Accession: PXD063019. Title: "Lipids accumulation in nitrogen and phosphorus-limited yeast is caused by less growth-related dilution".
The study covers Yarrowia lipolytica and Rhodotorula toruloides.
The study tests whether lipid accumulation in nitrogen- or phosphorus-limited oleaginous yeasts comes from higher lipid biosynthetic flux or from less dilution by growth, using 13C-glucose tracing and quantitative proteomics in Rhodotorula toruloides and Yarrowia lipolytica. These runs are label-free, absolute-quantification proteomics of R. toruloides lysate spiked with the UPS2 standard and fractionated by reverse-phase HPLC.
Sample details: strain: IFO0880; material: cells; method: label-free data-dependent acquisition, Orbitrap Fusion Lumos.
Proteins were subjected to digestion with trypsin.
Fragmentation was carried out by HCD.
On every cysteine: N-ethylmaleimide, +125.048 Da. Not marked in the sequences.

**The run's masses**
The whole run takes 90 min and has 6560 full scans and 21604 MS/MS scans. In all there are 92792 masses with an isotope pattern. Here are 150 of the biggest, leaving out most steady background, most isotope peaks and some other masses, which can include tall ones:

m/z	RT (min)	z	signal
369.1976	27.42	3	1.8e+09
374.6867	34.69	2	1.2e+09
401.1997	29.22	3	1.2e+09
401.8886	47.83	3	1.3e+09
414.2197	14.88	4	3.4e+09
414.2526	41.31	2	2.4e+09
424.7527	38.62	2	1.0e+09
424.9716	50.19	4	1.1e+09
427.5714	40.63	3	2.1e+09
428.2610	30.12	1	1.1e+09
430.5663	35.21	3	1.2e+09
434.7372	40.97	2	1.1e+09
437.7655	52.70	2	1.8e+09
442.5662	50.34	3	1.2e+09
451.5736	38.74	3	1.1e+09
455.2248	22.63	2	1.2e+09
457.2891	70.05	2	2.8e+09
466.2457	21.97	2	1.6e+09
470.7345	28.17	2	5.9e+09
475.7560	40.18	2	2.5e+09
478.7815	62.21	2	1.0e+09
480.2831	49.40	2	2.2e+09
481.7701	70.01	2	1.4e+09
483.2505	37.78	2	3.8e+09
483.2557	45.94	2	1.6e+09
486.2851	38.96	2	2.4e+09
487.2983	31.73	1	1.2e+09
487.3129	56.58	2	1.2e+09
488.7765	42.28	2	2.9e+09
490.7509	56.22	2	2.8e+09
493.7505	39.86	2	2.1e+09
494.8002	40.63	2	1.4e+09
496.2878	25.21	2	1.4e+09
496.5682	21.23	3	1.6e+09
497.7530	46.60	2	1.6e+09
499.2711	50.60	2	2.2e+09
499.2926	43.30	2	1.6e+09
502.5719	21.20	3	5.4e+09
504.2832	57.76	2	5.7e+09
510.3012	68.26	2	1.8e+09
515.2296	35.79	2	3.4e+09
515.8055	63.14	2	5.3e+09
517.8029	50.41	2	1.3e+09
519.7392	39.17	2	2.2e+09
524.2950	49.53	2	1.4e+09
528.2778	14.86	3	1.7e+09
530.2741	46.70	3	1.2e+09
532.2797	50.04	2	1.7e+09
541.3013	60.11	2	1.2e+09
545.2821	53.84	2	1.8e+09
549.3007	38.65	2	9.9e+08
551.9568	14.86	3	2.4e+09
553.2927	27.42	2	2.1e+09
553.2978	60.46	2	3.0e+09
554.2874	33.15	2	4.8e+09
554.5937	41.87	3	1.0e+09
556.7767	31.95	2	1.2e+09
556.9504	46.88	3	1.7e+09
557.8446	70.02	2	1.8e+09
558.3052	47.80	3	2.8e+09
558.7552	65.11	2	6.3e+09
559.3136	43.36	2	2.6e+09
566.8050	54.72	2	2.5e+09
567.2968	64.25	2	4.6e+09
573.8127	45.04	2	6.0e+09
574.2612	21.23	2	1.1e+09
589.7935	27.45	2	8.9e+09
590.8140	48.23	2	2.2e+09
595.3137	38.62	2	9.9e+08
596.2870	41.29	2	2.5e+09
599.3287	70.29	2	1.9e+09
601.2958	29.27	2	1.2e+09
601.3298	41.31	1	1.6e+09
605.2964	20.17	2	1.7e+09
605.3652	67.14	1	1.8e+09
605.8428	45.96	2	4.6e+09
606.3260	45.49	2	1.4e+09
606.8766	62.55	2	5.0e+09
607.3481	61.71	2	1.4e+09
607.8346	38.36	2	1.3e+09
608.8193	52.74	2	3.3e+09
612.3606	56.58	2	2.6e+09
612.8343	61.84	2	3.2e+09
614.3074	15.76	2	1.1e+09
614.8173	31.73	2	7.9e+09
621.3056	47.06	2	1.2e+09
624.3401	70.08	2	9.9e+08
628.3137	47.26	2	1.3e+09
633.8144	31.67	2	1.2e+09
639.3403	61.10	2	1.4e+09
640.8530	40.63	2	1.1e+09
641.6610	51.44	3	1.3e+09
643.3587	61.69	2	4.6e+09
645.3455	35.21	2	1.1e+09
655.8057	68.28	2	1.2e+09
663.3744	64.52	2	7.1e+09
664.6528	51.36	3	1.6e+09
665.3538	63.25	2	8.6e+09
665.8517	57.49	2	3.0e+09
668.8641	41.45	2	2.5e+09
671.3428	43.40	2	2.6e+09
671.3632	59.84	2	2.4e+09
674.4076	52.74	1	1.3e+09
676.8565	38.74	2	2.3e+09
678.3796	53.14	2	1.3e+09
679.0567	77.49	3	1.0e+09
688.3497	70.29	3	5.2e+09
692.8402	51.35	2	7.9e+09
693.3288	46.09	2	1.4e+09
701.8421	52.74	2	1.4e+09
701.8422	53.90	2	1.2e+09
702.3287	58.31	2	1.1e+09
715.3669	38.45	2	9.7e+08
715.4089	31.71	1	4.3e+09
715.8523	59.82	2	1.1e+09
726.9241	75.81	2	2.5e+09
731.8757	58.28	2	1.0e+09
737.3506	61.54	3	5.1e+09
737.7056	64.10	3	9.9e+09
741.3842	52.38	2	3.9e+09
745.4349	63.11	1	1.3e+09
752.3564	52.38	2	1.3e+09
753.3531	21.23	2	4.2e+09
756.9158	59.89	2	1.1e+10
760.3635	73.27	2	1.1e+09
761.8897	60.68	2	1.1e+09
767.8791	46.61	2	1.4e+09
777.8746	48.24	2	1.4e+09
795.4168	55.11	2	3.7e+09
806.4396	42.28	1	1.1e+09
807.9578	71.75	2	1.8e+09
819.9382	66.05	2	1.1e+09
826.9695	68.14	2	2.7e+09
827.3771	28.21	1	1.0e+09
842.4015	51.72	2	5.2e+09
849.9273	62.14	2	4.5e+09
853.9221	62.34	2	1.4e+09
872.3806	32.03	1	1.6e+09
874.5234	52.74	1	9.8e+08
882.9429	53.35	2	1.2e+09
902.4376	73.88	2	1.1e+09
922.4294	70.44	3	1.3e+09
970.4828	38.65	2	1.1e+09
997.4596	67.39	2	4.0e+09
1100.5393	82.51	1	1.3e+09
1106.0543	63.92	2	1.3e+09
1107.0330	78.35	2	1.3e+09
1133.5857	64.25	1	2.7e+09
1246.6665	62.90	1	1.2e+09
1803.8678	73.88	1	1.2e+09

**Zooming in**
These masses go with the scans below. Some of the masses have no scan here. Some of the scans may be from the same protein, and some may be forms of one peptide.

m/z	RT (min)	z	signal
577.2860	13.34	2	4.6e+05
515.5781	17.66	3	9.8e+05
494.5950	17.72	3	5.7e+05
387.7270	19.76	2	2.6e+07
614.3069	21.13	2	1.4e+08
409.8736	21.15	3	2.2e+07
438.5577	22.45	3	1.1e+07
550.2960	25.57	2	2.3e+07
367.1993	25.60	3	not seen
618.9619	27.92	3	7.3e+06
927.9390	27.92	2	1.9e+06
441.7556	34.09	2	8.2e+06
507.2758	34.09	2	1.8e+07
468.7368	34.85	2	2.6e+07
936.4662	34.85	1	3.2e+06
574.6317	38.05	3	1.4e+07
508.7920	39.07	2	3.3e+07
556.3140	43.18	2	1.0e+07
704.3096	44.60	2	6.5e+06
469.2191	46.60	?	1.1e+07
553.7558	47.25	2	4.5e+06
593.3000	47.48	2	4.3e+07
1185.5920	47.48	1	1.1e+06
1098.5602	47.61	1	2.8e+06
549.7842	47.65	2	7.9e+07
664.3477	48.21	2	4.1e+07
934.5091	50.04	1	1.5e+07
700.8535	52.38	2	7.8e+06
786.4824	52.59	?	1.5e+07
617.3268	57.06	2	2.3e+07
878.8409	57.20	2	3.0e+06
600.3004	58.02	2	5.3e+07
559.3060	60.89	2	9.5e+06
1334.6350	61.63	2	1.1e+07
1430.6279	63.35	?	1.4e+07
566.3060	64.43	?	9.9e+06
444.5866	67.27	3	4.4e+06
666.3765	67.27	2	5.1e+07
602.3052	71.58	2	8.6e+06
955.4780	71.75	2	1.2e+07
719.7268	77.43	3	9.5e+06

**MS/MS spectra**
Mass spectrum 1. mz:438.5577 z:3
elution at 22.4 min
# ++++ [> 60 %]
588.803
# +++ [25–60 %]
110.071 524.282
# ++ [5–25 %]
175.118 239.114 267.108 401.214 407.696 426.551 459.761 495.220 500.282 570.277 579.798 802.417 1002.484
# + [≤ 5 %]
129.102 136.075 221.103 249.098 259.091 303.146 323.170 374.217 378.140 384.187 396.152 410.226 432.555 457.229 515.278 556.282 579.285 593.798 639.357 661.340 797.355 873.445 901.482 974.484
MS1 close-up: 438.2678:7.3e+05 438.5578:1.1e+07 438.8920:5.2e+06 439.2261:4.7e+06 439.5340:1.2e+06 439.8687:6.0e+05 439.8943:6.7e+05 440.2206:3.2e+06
What each peak is:
ion	m/z
imm. H	110.071
imm. Y	136.075
y1	175.118
a2	239.114
b2-H2O	249.098
int. EE	259.091
b2	267.108
b3-H2O	378.140
y3-NH3	384.187
b3	396.152
y3	401.214
b6++	407.696
y6++	410.226
p-H2O+++	432.555
b7++	457.229
y7++	459.761
b4	495.220
y4	500.282
y8-H2O++	515.278
y8++	524.282
b9++	570.277
y9-H2O++	579.798
y9++	588.803
y5-NH3	639.357
b6-NH3	797.355
y6-NH3	802.417
y7-NH3	901.482
Proposed peptide: HEEVYRVPER
Probability: 99%

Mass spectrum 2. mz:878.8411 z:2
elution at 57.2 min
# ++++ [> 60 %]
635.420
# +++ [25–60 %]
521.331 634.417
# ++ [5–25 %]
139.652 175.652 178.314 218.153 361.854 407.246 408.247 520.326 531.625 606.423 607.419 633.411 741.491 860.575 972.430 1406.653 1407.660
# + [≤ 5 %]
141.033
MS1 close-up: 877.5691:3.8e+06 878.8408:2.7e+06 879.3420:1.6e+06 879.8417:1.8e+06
What each peak is:
ion	m/z
y2	218.153
y7	972.430
Proposed peptide: CCAAADPHECYAK
Probability: 60%

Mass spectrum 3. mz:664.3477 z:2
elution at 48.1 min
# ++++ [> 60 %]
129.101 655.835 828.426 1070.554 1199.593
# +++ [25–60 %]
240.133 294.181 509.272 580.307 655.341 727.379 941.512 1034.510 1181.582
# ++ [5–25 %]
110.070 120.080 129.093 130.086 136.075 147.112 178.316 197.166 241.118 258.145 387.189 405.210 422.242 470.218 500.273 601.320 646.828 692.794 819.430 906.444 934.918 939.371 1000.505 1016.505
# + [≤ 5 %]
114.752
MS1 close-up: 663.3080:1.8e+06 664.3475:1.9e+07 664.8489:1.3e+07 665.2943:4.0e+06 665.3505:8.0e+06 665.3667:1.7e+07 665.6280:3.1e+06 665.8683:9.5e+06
What each peak is:
ion	m/z
imm. F	120.080
y1-H2O	129.101
y1-NH3	130.086
y1	147.112
b2-H2O	240.133
b2-NH3	241.118
b2	258.145
y2	294.181
b3	387.189
y3-NH3	405.210
y3	422.242
b4	500.273
y4	509.272
y5	580.307
b5	601.320
p-H2O++	655.341
p-NH3++	655.835
y6	727.379
b7	819.430
y7	828.426
y8	941.512
b9-H2O	1016.505
b9	1034.510
y9	1070.554
b10	1181.582
y10	1199.593
Proposed peptide: KEELTFASQFK
Probability: 99%

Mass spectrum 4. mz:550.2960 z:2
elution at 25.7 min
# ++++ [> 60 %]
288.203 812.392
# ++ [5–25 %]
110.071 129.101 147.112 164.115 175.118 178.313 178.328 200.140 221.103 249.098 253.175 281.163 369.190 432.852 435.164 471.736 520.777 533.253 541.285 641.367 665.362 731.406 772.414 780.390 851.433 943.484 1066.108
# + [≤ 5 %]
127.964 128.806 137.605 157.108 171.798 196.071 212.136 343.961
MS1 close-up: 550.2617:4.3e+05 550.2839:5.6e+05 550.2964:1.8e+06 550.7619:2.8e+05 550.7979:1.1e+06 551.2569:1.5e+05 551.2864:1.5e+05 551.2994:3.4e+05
What each peak is:
ion	m/z
y1-H2O	157.108
y1	175.118
y2	288.203
b3	369.190
p-H2O++	541.285
y7	731.406
b8	812.392
y9	943.484
Proposed peptide: RPDAAVSDLR
Probability: 90%

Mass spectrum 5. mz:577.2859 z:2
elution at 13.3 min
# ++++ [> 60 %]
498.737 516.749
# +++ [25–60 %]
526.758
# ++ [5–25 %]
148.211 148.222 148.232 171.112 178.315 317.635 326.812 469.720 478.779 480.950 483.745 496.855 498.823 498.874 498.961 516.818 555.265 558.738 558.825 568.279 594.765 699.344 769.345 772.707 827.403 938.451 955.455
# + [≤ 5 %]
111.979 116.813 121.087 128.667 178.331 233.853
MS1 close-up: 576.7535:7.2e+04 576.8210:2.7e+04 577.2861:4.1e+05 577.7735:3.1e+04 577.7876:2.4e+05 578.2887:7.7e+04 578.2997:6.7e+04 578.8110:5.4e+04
What each peak is: none made
Proposed peptide: no reliable match

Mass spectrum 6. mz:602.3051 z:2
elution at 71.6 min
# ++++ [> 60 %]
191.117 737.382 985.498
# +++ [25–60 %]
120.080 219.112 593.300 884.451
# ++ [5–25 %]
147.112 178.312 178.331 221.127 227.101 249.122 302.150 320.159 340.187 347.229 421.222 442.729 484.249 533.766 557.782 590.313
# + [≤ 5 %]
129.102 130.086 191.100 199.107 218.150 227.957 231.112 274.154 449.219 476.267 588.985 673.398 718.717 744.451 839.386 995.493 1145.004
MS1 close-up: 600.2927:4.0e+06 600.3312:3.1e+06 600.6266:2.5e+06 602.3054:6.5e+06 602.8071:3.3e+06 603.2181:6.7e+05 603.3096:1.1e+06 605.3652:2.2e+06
What each peak is:
ion	m/z
imm. F	120.080
y1-H2O	129.102
y1-NH3	130.086
y1	147.112
a2	191.117
b2	219.112
int. FT-CO	221.127
int. FT-H2O	231.112
int. FT	249.122
b3-H2O	302.150
b3	320.159
y3	347.229
y7++	442.729
b4-H2O	449.219
y4	476.267
y8-H2O++	484.249
y9-H2O++	557.782
y5	590.313
p-H2O++	593.300
y6	737.382
y7	884.451
y8	985.498
Proposed peptide: AFTFFNESIK
Probability: 99%

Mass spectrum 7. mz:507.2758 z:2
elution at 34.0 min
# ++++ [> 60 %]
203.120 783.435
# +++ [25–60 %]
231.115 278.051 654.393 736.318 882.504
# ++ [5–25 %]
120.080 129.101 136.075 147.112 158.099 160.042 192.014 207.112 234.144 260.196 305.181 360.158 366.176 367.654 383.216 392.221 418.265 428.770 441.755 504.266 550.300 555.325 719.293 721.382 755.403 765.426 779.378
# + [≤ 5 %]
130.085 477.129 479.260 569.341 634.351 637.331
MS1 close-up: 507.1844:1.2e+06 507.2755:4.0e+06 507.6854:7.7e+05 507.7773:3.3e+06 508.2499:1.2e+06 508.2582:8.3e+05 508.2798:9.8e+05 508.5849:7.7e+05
What each peak is:
ion	m/z
y1-H2O	129.101
y1-NH3	130.085
y1	147.112
a2	203.120
b2	231.115
y2	234.144
y3	305.181
b3	360.158
int. EVH	366.176
y7-H2O++	383.216
y7++	392.221
y4	418.265
y8++	441.755
int. EVHL	479.260
y5	555.325
y6	654.393
y7-H2O	765.426
y7	783.435
y8	882.504
Proposed peptide: MVEVHLASK
Probability: 99%

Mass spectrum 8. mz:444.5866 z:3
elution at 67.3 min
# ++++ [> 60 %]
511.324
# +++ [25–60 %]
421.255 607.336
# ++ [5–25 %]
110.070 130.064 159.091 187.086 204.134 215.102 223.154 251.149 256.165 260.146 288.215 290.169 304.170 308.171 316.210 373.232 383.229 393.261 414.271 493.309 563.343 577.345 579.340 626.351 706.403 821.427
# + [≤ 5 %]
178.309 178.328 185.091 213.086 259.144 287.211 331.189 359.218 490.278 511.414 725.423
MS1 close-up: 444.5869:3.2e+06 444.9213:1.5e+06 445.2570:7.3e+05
What each peak is:
ion	m/z
imm. H	110.070
imm. W	159.091
int. DP-CO	185.091
y2	204.134
int. DP	213.086
int. VD	215.102
a2	223.154
b2	251.149
y5++	256.165
b5++	304.170
b3	308.171
a4	393.261
y4	414.271
b4	421.255
y5	511.324
a5	579.340
b5	607.336
y6	626.351
b6	706.403
y7	725.423
b7	821.427
Proposed peptide: HLGIWVDPPLGK
Probability: 99%

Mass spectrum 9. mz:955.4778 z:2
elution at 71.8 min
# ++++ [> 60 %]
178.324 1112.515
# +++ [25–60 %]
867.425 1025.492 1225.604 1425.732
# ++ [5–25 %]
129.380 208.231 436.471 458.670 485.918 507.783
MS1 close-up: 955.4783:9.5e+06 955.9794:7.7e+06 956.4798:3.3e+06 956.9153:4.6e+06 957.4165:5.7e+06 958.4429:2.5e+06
What each peak is:
ion	m/z
y7	867.425
y9	1025.492
y10	1112.515
y11	1225.604
y13	1425.732
Proposed peptide: VANEASLLSASSSFEEIR
Probability: 90%

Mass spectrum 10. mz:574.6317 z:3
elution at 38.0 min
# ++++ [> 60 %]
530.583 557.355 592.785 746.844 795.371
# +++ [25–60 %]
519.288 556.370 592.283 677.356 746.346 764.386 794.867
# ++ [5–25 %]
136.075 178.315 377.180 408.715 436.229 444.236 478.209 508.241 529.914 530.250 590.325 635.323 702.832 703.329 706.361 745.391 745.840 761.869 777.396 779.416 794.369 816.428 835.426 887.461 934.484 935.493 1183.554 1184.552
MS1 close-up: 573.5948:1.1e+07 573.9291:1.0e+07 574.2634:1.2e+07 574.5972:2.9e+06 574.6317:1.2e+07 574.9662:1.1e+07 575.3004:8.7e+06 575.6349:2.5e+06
What each peak is:
ion	m/z
b8++	408.715
b9++	444.236
y5	519.288
y6	590.325
y7	677.356
b7	745.391
y8	764.386
b8	816.428
y9	835.426
b9	887.461
Proposed peptide: FSKPDAVAAASSAGTSVR
Probability: 90%

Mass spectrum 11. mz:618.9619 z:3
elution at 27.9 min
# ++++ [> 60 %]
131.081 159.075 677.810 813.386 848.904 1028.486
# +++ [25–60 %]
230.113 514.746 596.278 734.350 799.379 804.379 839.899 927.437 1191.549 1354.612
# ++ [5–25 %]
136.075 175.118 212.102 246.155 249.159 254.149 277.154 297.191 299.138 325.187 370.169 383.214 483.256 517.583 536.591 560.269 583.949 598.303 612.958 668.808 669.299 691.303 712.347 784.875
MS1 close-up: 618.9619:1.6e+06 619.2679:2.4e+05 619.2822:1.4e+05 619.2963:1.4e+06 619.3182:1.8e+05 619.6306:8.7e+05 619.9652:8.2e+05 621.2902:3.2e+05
What each peak is:
ion	m/z
a2	131.081
imm. Y	136.075
b2	159.075
y1	175.118
b3-H2O	212.102
b3	230.113
y2	246.155
int. LY-CO	249.159
int. LY	277.154
b5-H2O	370.169
y3	383.214
b6-H2O	483.256
y9++	514.746
y10++	596.278
y5	598.303
p-H2O+++	612.958
y11-H2O++	668.808
y11-NH3++	669.299
y11++	677.810
y6	712.347
y12++	734.350
y13++	784.875
y7	799.379
y14-H2O++	804.379
y14++	813.386
y15-H2O++	839.899
y15++	848.904
y8	927.437
y9	1028.486
y10	1191.549
y11	1354.612
Proposed peptide: SAAGTLYYTQSNSQHAR
Probability: 99%

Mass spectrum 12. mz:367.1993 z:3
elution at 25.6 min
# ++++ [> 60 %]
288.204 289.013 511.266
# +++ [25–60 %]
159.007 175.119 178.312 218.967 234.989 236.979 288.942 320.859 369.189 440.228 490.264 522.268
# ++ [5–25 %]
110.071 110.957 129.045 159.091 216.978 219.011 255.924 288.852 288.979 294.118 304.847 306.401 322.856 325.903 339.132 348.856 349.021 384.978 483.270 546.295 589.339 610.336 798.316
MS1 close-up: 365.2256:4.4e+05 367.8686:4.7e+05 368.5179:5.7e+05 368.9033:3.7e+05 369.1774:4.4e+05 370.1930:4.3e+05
The same neutral mass as scan 4, at another charge and at about the same time. The peaks in common include scan 4's b3, y1 and y2.
What each peak is:
ion	m/z
y1	175.119
y2	288.204
b3	369.189
b4	440.228
a5	483.270
y4	490.264
b5	511.266
y5	589.339
b6	610.336
Proposed peptide: RPDAAVSDLR
Probability: 99%

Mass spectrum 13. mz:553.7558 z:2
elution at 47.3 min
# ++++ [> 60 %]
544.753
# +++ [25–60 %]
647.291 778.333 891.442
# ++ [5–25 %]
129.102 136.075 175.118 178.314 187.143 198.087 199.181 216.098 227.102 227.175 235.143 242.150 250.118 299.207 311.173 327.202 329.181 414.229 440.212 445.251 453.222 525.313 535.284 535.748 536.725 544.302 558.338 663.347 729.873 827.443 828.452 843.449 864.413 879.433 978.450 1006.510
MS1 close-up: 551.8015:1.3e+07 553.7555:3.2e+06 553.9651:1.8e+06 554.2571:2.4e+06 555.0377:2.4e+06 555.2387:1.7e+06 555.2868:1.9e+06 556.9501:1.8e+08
What each peak is:
ion	m/z
y1	175.118
b2-H2O	198.087
b2	216.098
b3-H2O	311.173
b3	329.181
p-H2O++	544.753
y5	647.291
y6	778.333
y8	978.450
Proposed peptide: QSIMGNWDR
Probability: 99%

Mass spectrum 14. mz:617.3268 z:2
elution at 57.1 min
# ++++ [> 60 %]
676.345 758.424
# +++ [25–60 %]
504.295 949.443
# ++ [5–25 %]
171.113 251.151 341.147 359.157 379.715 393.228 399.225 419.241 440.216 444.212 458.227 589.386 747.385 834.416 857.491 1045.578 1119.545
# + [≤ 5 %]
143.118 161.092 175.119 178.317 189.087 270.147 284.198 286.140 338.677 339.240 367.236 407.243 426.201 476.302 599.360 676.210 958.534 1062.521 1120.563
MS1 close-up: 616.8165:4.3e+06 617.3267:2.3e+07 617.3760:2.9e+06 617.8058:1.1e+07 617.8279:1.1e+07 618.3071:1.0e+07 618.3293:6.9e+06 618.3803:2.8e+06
What each peak is:
ion	m/z
a2	161.092
y1	175.119
b2	189.087
b4-H2O	359.157
y6++	379.715
y3	419.241
b5-H2O	458.227
y6	758.424
y7	857.491
y8	958.534
y9	1045.578
Proposed peptide: TSSTVPLEPFR
Probability: 99%
Another precursor seems to contribute: IGLDSAPADFAR (2+, m/z 616.82): b2 171.113, b3 284.198, y3 393.228, b4 399.225, y6 676.345, y7 747.385, y8 834.416, y9 949.443, y10 1062.521, y11 1119.545

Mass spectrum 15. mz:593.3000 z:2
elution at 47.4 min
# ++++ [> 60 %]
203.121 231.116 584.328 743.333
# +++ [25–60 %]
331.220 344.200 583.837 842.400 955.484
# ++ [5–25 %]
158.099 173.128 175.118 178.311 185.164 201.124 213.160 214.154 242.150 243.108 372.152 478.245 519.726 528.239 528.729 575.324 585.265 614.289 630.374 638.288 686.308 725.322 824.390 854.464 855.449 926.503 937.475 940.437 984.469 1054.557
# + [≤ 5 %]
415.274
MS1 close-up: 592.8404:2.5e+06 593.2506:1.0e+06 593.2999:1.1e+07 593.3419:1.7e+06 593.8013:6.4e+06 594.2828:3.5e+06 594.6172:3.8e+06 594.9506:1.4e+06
What each peak is:
ion	m/z
int. VL-CO	185.164
a2	203.121
int. VL	213.160
b2	231.116
y2	243.108
b3	344.200
y3	372.152
y10++	478.245
y5	528.239
y6	585.265
y7	686.308
y8-H2O	725.322
y8	743.333
y9-H2O	824.390
y9	842.400
y10-H2O	937.475
y10	955.484
y11	1054.557
Proposed peptide: MVLVGTGGVEHS
Probability: 99%

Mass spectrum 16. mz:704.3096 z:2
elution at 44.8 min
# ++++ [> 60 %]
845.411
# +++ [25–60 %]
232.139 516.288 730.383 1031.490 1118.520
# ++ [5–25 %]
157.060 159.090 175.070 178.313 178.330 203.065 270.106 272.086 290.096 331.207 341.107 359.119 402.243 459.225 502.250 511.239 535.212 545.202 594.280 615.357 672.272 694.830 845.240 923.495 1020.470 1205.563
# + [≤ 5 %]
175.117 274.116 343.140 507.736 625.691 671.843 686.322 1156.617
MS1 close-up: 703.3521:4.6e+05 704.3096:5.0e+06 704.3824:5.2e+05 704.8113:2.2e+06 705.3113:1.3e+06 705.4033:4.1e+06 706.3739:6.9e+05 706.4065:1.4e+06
What each peak is:
ion	m/z
imm. W	159.090
a2	175.070
y1	175.117
b2	203.065
y2	232.139
b3-H2O	272.086
int. SW	274.116
b3	290.096
y3	331.207
b4-H2O	359.119
y4	402.243
y9-NH3++	507.736
y5	516.288
b5-H2O	545.202
y11-H2O++	594.280
y6	615.357
y7	730.383
y8	845.411
y9	1031.490
y10	1118.520
y11	1205.563
Proposed peptide: SDSSWDDVNAVGR
Probability: 99%

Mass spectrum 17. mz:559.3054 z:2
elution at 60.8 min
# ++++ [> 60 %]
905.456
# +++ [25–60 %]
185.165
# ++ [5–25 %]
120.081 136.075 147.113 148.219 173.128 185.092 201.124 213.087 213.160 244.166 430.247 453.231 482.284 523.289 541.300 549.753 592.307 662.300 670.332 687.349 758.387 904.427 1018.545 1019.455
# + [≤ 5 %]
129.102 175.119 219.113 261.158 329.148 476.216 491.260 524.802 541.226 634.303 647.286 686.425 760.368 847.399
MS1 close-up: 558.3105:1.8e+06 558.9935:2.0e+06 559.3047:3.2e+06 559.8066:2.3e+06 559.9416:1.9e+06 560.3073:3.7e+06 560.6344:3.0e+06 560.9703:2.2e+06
What each peak is:
ion	m/z
imm. F	120.081
y1-H2O	129.102
y1	147.113
a2	185.165
b2	213.160
int. FA	219.113
y2	244.166
int. AQE	329.148
y3	430.247
y7++	453.231
int. FAQE	476.216
y5	687.349
y6	758.387
y7	905.456
y8	1018.545
Proposed peptide: VIFAQEWPK
Probability: 99%

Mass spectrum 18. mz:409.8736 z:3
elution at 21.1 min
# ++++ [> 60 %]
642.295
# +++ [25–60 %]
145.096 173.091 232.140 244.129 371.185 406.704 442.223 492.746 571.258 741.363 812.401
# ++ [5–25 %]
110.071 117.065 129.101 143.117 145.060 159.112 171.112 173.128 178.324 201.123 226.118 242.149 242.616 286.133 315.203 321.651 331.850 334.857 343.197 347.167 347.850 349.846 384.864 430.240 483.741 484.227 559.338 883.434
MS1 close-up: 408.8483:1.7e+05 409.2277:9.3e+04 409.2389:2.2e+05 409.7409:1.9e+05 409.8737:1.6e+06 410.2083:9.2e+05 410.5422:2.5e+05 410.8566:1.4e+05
What each peak is:
ion	m/z
imm. H	110.071
a2	117.065
int. AV-CO	143.117
b2	145.060
int. TA-CO	145.096
int. AV	171.112
int. TA	173.091
int. VT-CO	173.128
int. VT	201.123
b3-H2O	226.118
y2	232.140
int. AAV	242.149
y4++	242.616
b3	244.129
y5++	286.133
y6++	321.651
int. VTAA	343.197
y3	347.167
y7++	371.185
y8++	406.704
y9++	442.223
y10-H2O++	483.741
y4	484.227
y10++	492.746
y5	571.258
y6	642.295
y7	741.363
y8	812.401
y9	883.434
Proposed peptide: GSVTAAVASHDGR
Probability: 99%

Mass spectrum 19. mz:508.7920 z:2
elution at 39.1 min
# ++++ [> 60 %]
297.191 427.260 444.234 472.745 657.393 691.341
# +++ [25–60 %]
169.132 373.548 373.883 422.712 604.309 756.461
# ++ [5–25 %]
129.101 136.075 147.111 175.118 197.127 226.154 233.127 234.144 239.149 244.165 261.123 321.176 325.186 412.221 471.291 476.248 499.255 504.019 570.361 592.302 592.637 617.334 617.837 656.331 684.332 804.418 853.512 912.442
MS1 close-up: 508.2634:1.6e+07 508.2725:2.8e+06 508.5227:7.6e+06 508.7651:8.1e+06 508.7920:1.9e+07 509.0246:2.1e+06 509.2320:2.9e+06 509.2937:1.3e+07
What each peak is:
ion	m/z
y1-H2O	129.101
imm. Y	136.075
y1	147.111
y2-H2O	226.154
a2	233.127
y2	244.165
b2	261.123
int. VQP	325.186
y8++	427.260
y4	471.291
y5	570.361
y6	657.393
y7	756.461
y8	853.512
Proposed peptide: YPVSVVQPK
Probability: 99%

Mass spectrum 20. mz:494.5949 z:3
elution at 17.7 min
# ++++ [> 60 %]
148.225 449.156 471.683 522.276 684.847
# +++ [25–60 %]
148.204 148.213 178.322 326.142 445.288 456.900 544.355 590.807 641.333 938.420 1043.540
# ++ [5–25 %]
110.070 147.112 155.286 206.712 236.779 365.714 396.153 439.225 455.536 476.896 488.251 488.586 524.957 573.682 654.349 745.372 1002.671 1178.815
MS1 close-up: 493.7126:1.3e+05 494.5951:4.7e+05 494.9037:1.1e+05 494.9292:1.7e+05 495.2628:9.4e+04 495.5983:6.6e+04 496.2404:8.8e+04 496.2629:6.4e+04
What each peak is:
ion	m/z
imm. H	110.070
y1	147.112
y7++	365.714
b4	439.225
y4	445.288
y13+++	456.900
p-H2O+++	488.586
y10++	522.276
y5	544.355
y11++	590.807
y12++	641.333
y13++	684.847
b9	938.420
y10	1043.540
Proposed peptide: LSTHPTDGEVARAK
Probability: 99%

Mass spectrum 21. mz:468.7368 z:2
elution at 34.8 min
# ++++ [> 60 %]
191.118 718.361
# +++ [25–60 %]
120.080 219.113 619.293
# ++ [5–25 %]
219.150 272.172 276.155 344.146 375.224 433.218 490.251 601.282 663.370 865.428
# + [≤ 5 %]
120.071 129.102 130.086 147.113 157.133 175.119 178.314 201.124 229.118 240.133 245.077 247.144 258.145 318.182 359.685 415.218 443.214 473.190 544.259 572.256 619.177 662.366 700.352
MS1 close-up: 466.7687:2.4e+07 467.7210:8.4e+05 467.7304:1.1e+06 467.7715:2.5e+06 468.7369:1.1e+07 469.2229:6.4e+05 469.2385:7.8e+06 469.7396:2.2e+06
What each peak is:
ion	m/z
imm. F	120.080
y1-H2O	129.102
y1-NH3	130.086
y1	147.113
a2	191.118
int. VE-CO	201.124
b2	219.113
int. FV-CO	219.150
int. VE	229.118
int. ED	245.077
int. FV	247.144
y2-H2O	258.145
y2	276.155
b3	318.182
int. VED	344.146
y6++	359.685
y3	375.224
y7++	433.218
int. VEDV	443.214
int. EDVE	473.190
y4	490.251
y5-H2O	601.282
y5	619.293
y6-H2O	700.352
y6	718.361
y7	865.428
Proposed peptide: AFVEDVEK
Probability: 99%

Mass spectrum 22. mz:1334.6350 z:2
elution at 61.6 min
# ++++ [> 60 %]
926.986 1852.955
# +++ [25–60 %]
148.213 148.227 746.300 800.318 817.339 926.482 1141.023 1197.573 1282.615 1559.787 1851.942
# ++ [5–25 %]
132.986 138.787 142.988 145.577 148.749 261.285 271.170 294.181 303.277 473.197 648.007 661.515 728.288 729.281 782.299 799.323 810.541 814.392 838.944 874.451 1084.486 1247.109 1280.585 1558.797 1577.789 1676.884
What each peak is: none made
Proposed peptide: unassigned

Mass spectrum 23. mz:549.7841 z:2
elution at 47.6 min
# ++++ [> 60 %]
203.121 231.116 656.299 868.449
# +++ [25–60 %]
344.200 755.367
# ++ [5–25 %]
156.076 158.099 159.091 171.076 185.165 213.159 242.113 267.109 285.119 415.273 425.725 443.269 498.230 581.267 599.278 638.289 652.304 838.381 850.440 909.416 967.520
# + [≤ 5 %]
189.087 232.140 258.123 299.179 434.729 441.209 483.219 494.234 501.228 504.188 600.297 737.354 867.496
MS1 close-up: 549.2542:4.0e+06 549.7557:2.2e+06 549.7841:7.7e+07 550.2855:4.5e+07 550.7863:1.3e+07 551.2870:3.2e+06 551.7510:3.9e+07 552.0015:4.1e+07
Compared with scan 15, this peptide measures about 87.03 Da lighter. The peaks in common include scan 15's b2 and b3. Moved by the same mass: scan 15's y2 to 156.076 (y1 here), y3 to 285.119 (y2 here), y5 to 441.209 (y4 here), y6 to 498.230 (y5 here), y7 to 599.278 (y6 here).
What each peak is:
ion	m/z
y1	156.076
int. VL-CO	185.165
a2	203.121
int. VL	213.159
b2	231.116
y2-H2O	267.109
y2	285.119
b3	344.200
a4	415.273
y9-H2O++	425.725
y9++	434.729
y4	441.209
b4	443.269
y5	498.230
y6-H2O	581.267
y6	599.278
y7-H2O	638.289
y7	656.299
y8-H2O	737.354
y8	755.367
y9-H2O	850.440
y9	868.449
y10	967.520
Proposed peptide: MVLVGTGGVEH
Probability: 99%

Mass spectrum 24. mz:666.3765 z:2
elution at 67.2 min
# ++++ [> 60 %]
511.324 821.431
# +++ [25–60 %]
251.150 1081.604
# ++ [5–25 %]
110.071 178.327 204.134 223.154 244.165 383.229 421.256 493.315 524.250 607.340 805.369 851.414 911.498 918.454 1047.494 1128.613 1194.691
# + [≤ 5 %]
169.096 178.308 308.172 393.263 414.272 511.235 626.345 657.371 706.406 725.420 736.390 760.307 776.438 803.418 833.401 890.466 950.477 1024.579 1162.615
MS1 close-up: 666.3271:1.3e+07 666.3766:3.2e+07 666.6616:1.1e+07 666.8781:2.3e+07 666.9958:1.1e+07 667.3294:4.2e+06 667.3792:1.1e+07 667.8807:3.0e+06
Same neutral mass as scan 8, at another charge and at about the same time. Recurring here: scan 8's b5, b6, b7, y2, y4, y5, y6 and y7.
What each peak is:
ion	m/z
imm. H	110.071
y2	204.134
a2	223.154
b2	251.150
b3	308.172
a4	393.263
y4	414.272
b4	421.256
y5	511.324
b5	607.340
y6	626.345
p-H2O++	657.371
b6	706.406
y7	725.420
b7-H2O	803.418
b7	821.431
y8	911.498
y9	1024.579
y10	1081.604
b10	1128.613
y11	1194.691
Proposed peptide: HLGIWVDPPLGK
Probability: 99%

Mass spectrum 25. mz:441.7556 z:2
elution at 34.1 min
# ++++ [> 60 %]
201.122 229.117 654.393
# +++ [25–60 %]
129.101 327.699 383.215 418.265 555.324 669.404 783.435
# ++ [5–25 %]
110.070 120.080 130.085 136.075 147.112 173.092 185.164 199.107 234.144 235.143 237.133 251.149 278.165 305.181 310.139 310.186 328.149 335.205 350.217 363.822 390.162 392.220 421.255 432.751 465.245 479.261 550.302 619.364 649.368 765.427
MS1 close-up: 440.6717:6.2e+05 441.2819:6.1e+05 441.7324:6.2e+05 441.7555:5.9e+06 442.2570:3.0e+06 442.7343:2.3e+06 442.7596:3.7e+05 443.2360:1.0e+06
Relative to scan 7, this peptide measures about 131.04 Da lighter. The two peak together, so the shorter may have broken off the longer in the ion source. Recurring here: that scan's y1, y2, y3, y4, y5, y6, y7 and y7++. Shifted by that mass: scan 7's b3 to 229.117 (b2 here).
What each peak is:
ion	m/z
imm. H	110.070
y1-H2O	129.101
y1-NH3	130.085
y1	147.112
a2	201.122
b2	229.117
y2	234.144
int. VH	237.133
int. HL	251.149
y5++	278.165
y3	305.181
y6++	327.699
int. VHL	350.217
y7-H2O++	383.215
y7++	392.220
y4	418.265
int. VHLA	421.255
p-H2O++	432.751
b4	465.245
int. EVHL	479.261
y5	555.324
b6	649.368
y6	654.393
y7-H2O	765.427
y7	783.435
Proposed peptide: VEVHLASK
Probability: 99%

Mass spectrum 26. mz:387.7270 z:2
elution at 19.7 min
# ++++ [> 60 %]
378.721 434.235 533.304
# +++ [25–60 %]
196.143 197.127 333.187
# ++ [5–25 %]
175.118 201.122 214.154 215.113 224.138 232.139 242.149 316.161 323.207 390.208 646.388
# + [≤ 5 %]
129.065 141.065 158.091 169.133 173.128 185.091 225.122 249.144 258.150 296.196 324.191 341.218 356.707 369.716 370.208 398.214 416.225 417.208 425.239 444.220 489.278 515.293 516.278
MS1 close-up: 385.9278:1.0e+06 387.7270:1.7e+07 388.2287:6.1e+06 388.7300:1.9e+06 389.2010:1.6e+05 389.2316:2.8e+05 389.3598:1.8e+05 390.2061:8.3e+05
What each peak is:
ion	m/z
y1-NH3	158.091
int. VT-CO	173.128
y1	175.118
int. VT	201.122
a2	214.154
y2-NH3	215.113
b2-H2O	224.138
b2-NH3	225.122
y2	232.139
b2	242.149
y5-H2O++	258.150
y3-NH3	316.161
b3-H2O	323.207
b3-NH3	324.191
y3	333.187
b3	341.218
p-H2O++	378.721
y4-H2O	416.225
y4-NH3	417.208
b4-NH3	425.239
y4	434.235
y5-H2O	515.293
y5-NH3	516.278
y5	533.304
y6	646.388
Proposed peptide: QLVTTGR
Probability: 65%
Could also be: QIVTTGR (prob. 35%)
Mass alone cannot separate the I and L versions.

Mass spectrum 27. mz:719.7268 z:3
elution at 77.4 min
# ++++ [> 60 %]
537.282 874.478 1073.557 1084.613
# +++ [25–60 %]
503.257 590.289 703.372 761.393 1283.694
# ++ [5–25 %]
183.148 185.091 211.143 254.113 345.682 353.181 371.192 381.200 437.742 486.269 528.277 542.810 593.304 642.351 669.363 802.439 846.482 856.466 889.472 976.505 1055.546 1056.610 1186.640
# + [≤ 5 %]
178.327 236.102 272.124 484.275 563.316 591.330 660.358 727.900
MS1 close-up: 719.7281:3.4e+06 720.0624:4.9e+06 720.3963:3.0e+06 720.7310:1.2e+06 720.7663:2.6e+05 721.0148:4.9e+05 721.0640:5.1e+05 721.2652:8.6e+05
What each peak is:
ion	m/z
int. LP-CO	183.148
int. PS	185.091
int. LP	211.143
int. PSS-H2O	254.113
int. PSS	272.124
b7++	345.682
int. PSSV	371.192
b8++	381.200
b9++	437.742
int. PSSVL	484.275
b10++	486.269
y5	503.257
y11-H2O++	528.277
y11++	537.282
b11++	542.810
y6	590.289
b6	593.304
y13++	642.351
b14-H2O++	669.363
y7	703.372
b15++	727.900
b8	761.393
y8	802.439
a9	846.482
b9-H2O	856.466
b9	874.478
y9	889.472
y10	976.505
y11-H2O	1055.546
y11	1073.557
b11	1084.613
y12	1186.640
y13	1283.694
Proposed peptide: HVGLGEPALPLPSSVLSPGSSR
Probability: 65%
Could also be: HVGLGEPALPLPSSVISPGSSR (prob. 35%)
Mass alone cannot separate the I and L versions.

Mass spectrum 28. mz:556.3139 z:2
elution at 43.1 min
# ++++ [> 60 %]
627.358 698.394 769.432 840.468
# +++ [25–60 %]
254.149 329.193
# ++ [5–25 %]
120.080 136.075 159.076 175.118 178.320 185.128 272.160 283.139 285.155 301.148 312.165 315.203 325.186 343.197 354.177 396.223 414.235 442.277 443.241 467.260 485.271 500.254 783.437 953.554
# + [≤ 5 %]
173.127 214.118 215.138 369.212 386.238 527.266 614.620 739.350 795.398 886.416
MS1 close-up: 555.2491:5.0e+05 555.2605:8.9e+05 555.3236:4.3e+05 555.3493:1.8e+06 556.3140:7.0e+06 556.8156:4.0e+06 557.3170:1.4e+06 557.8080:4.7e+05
What each peak is:
ion	m/z
b2	159.076
y1	175.118
int. IA	185.128
int. AAA	214.118
b3-H2O	254.149
b3	272.160
int. AAAA	285.155
y3-NH3	312.165
a4	315.203
b4-H2O	325.186
y3	329.193
b4	343.197
a5	386.238
b5-H2O	396.223
b5	414.235
y4	442.277
b6-H2O	467.260
b6	485.271
y6	627.358
y7	698.394
y8	769.432
b9	783.437
y9	840.468
y10	953.554
Proposed peptide: ASIAAAANLPGR
Probability: 99%

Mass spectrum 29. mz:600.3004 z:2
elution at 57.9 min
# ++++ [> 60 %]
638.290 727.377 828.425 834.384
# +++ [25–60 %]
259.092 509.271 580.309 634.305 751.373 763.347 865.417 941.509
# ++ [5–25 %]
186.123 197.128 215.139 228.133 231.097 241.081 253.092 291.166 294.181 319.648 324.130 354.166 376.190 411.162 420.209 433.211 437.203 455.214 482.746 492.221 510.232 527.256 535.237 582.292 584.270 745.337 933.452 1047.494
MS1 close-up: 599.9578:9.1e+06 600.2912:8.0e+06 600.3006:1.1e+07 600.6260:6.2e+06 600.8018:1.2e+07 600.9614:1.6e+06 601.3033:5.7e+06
Compared with scan 3, the neutral mass is about 128.09 Da lighter. Shared peaks include scan 3's y2, y4, y5, y6, y7 and y8. Shifted by that mass: scan 3's b3 to 259.092 (b2 here).
What each peak is:
ion	m/z
a2	231.097
b2-H2O	241.081
b2	259.092
y2	294.181
b3-H2O	354.166
b4-H2O	455.214
y4	509.271
y5	580.309
y6	727.377
y7	828.425
y8	941.509
Proposed peptide: EELTFASQFK
Probability: 99%
Another precursor seems to contribute: DHASVQINVAEVDESGK (3+, m/z 599.96): b2 253.092, y3 291.166, b3 324.130, b4 411.162, y4 420.209, b5 510.232, y5 535.237, y6 634.305, b6 638.290, b7 751.373, y7 763.347, y8 834.384, b8 865.417, y9 933.452, y10 1047.494

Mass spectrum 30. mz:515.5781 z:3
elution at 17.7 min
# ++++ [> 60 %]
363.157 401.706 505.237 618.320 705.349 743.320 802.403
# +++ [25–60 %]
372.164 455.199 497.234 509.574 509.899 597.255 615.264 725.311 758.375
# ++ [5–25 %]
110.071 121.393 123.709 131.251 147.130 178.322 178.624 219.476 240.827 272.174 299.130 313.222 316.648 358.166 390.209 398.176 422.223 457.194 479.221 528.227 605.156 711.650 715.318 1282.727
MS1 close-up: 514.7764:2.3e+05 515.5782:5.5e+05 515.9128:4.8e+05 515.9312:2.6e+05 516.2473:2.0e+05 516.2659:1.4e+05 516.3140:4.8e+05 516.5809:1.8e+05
What each peak is:
ion	m/z
imm. H	110.071
b6-H2O++	299.130
b7-H2O++	363.157
b7++	372.164
y3	390.209
y7++	401.706
b9-H2O++	455.199
b4	457.194
y4	505.237
p-H2O+++	509.574
p-NH3+++	509.899
b5	528.227
b6-H2O	597.255
b6	615.264
y5	618.320
y6	705.349
b7-H2O	725.311
b7	743.320
y7	802.403
Proposed peptide: (pyro)-QAHHASQPSLDSQR
Probability: 99%

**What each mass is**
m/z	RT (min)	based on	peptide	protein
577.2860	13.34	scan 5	unknown	-
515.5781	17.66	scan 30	(pyro)-QAHHASQPSLDSQR	BY PROTMAP: gi|342320542|gb|EGU12482.1| Parotid hormone [Rhodotorula glutinis ATCC 204091] (A0A0K3CH55)
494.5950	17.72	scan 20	LSTHPTDGEVARAK	mitochondrial processing peptidase (A0A0K3CR23)
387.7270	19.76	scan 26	QLVTTGR (I or L uncertain)	mitochondrial processing peptidase (A0A0K3CR23)
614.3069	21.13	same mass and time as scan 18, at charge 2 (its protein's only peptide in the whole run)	GSVTAAVASHDGR	RHTO0S05e03686g1_1 (A0A061AS99) (rests on one peptide)
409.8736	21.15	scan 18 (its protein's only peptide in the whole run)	GSVTAAVASHDGR	RHTO0S05e03686g1_1 (A0A061AS99) (rests on one peptide)
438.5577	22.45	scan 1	HEEVYRVPER	BY PROTMAP: gi|342320542|gb|EGU12482.1| Parotid hormone [Rhodotorula glutinis ATCC 204091] (A0A0K3CH55)
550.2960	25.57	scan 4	RPDAAVSDLR	BY PROTMAP: gi|472585892|gb|EMS23434.1| Heat shock factor (HSF)-type transcription factor [Rhodosporidium toruloides NP11] gi|647395709|emb|CDR37350.1| RHTO0S02e13784g1_1 [Rhodosporidium toruloides] (A0A0K3CDQ5)
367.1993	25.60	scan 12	RPDAAVSDLR	BY PROTMAP: gi|472585892|gb|EMS23434.1| Heat shock factor (HSF)-type transcription factor [Rhodosporidium toruloides NP11] gi|647395709|emb|CDR37350.1| RHTO0S02e13784g1_1 [Rhodosporidium toruloides] (A0A0K3CDQ5)
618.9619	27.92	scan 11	SAAGTLYYTQSNSQHAR	BY PROTMAP: gi|342321232|gb|EGU13166.1| ADP/ATP carrier receptor [Rhodotorula glutinis ATCC 204091] (A0A0K3CQ54)
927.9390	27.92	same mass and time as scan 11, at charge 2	SAAGTLYYTQSNSQHAR	BY PROTMAP: gi|342321232|gb|EGU13166.1| ADP/ATP carrier receptor [Rhodotorula glutinis ATCC 204091] (A0A0K3CQ54)
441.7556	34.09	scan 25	VEVHLASK	Uncharacterized protein (A0A0K3C7L4)
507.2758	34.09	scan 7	MVEVHLASK	Uncharacterized protein (A0A0K3C7L4)
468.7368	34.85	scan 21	AFVEDVEK	BY PROTMAP: gi|342320550|gb|EGU12490.1| Serine/threonine protein phosphatase PP2A-associated protein [Rhodotorula glutinis ATCC 204091] (A0A0K3CGX7)
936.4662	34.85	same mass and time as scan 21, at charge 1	AFVEDVEK	BY PROTMAP: gi|342320550|gb|EGU12490.1| Serine/threonine protein phosphatase PP2A-associated protein [Rhodotorula glutinis ATCC 204091] (A0A0K3CGX7)
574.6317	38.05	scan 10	FSKPDAVAAASSAGTSVR	Uncharacterized protein (A0A0K3C7L4)
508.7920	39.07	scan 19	YPVSVVQPK	BY PROTMAP: gi|342320542|gb|EGU12482.1| Parotid hormone [Rhodotorula glutinis ATCC 204091] (A0A0K3CH55)
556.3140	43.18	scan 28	ASIAAAANLPGR	BY PROTMAP: gi|472585892|gb|EMS23434.1| Heat shock factor (HSF)-type transcription factor [Rhodosporidium toruloides NP11] gi|647395709|emb|CDR37350.1| RHTO0S02e13784g1_1 [Rhodosporidium toruloides] (A0A0K3CDQ5)
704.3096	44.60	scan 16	SDSSWDDVNAVGR	BY PROTMAP: gi|472585892|gb|EMS23434.1| Heat shock factor (HSF)-type transcription factor [Rhodosporidium toruloides NP11] gi|647395709|emb|CDR37350.1| RHTO0S02e13784g1_1 [Rhodosporidium toruloides] (A0A0K3CDQ5)
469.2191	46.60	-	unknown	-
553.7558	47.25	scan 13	QSIMGNWDR	mitochondrial processing peptidase (A0A0K3CR23)
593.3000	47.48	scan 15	MVLVGTGGVEHS	mitochondrial processing peptidase (A0A0K3CR23)
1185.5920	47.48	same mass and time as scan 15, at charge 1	MVLVGTGGVEHS	mitochondrial processing peptidase (A0A0K3CR23)
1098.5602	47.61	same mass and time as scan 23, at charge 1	MVLVGTGGVEH	mitochondrial processing peptidase (A0A0K3CR23)
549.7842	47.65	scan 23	MVLVGTGGVEH	mitochondrial processing peptidase (A0A0K3CR23)
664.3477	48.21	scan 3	KEELTFASQFK	type I protein arginine methyltransferase (A0A061BHV1)
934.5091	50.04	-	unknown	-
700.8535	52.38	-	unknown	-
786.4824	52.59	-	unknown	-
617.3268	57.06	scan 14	TSSTVPLEPFR	Kinase (A0A0K3CR77)
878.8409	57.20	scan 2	CCAAADPHECYAK (uncertain)	ALB of Homo sapiens, a contaminant, if the peptide is right
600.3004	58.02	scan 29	EELTFASQFK	type I protein arginine methyltransferase (A0A061BHV1)
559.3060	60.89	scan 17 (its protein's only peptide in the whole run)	VIFAQEWPK	Proteophosphoglycan ppg4 (A0A0K3CKI1) (rests on one peptide)
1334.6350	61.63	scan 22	unknown	-
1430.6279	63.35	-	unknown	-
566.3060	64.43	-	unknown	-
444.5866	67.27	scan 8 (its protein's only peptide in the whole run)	HLGIWVDPPLGK	Uncharacterized protein (A0A0K3CDQ8) (rests on one peptide)
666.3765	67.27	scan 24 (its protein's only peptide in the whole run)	HLGIWVDPPLGK	Uncharacterized protein (A0A0K3CDQ8) (rests on one peptide)
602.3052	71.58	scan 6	AFTFFNESIK	BY PROTMAP: gi|342321232|gb|EGU13166.1| ADP/ATP carrier receptor [Rhodotorula glutinis ATCC 204091] (A0A0K3CQ54)
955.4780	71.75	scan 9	VANEASLLSASSSFEEIR	BY PROTMAP: gi|342320550|gb|EGU12490.1| Serine/threonine protein phosphatase PP2A-associated protein [Rhodotorula glutinis ATCC 204091] (A0A0K3CGX7)
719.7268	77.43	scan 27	HVGLGEPALPLPSSVLSPGSSR (I or L uncertain)	Kinase (A0A0K3CR77)

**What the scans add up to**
- Scans 1, 19 and 30: 3 peptides of BY PROTMAP: gi|342320542|gb|EGU12482.1| Parotid hormone [Rhodotorula glutinis ATCC 204091] (FGENESH: predicted gene_7.101, A0A0K3CH55). These scans cover residues 558-566, 855-868 and 969-978 of its 1363 residues.
- Scans 3 and 29: 2 peptides of type I protein arginine methyltransferase (RHTO0S_21e02674g, A0A061BHV1). These scans cover residues 236-246 of its 344 residues.
- Scans 4, 12, 16 and 28: 3 peptides of BY PROTMAP: gi|472585892|gb|EMS23434.1| Heat shock factor (HSF)-type transcription factor [Rhodosporidium toruloides NP11] gi|647395709|emb|CDR37350.1| RHTO0S02e13784g1_1 [Rhodosporidium toruloides] (FGENESH: predicted gene_5.91, A0A0K3CDQ5). These scans cover residues 289-300, 473-485 and 1286-1295 of its 1345 residues.
- Scans 6 and 11: 2 peptides of BY PROTMAP: gi|342321232|gb|EGU13166.1| ADP/ATP carrier receptor [Rhodotorula glutinis ATCC 204091] (FGENESH: predicted gene_9.508, A0A0K3CQ54). These scans cover residues 36-52 and 298-307 of its 837 residues.
- Scans 7, 10 and 25: 3 peptides of Uncharacterized protein (FGENESH: predicted gene_3.21, A0A0K3C7L4). These scans cover residues 140-148 and 242-259 of its 433 residues.
- Scans 9 and 21: 2 peptides of BY PROTMAP: gi|342320550|gb|EGU12490.1| Serine/threonine protein phosphatase PP2A-associated protein [Rhodotorula glutinis ATCC 204091] (FGENESH: predicted gene_7.88, A0A0K3CGX7). These scans cover residues 109-116 and 739-756 of its 795 residues.
- Scans 13, 15, 20, 23 and 26: 5 peptides of mitochondrial processing peptidase (FGENESH: predicted gene_11.13, A0A0K3CR23). These scans cover residues 212-223, 294-302, 366-379 and 403-409 of its 467 residues.
- Scans 14 and 27: 2 peptides of Kinase (FGENESH: predicted gene_11.63, A0A0K3CR77). These scans cover residues 315-336 and 551-561 of its 1455 residues.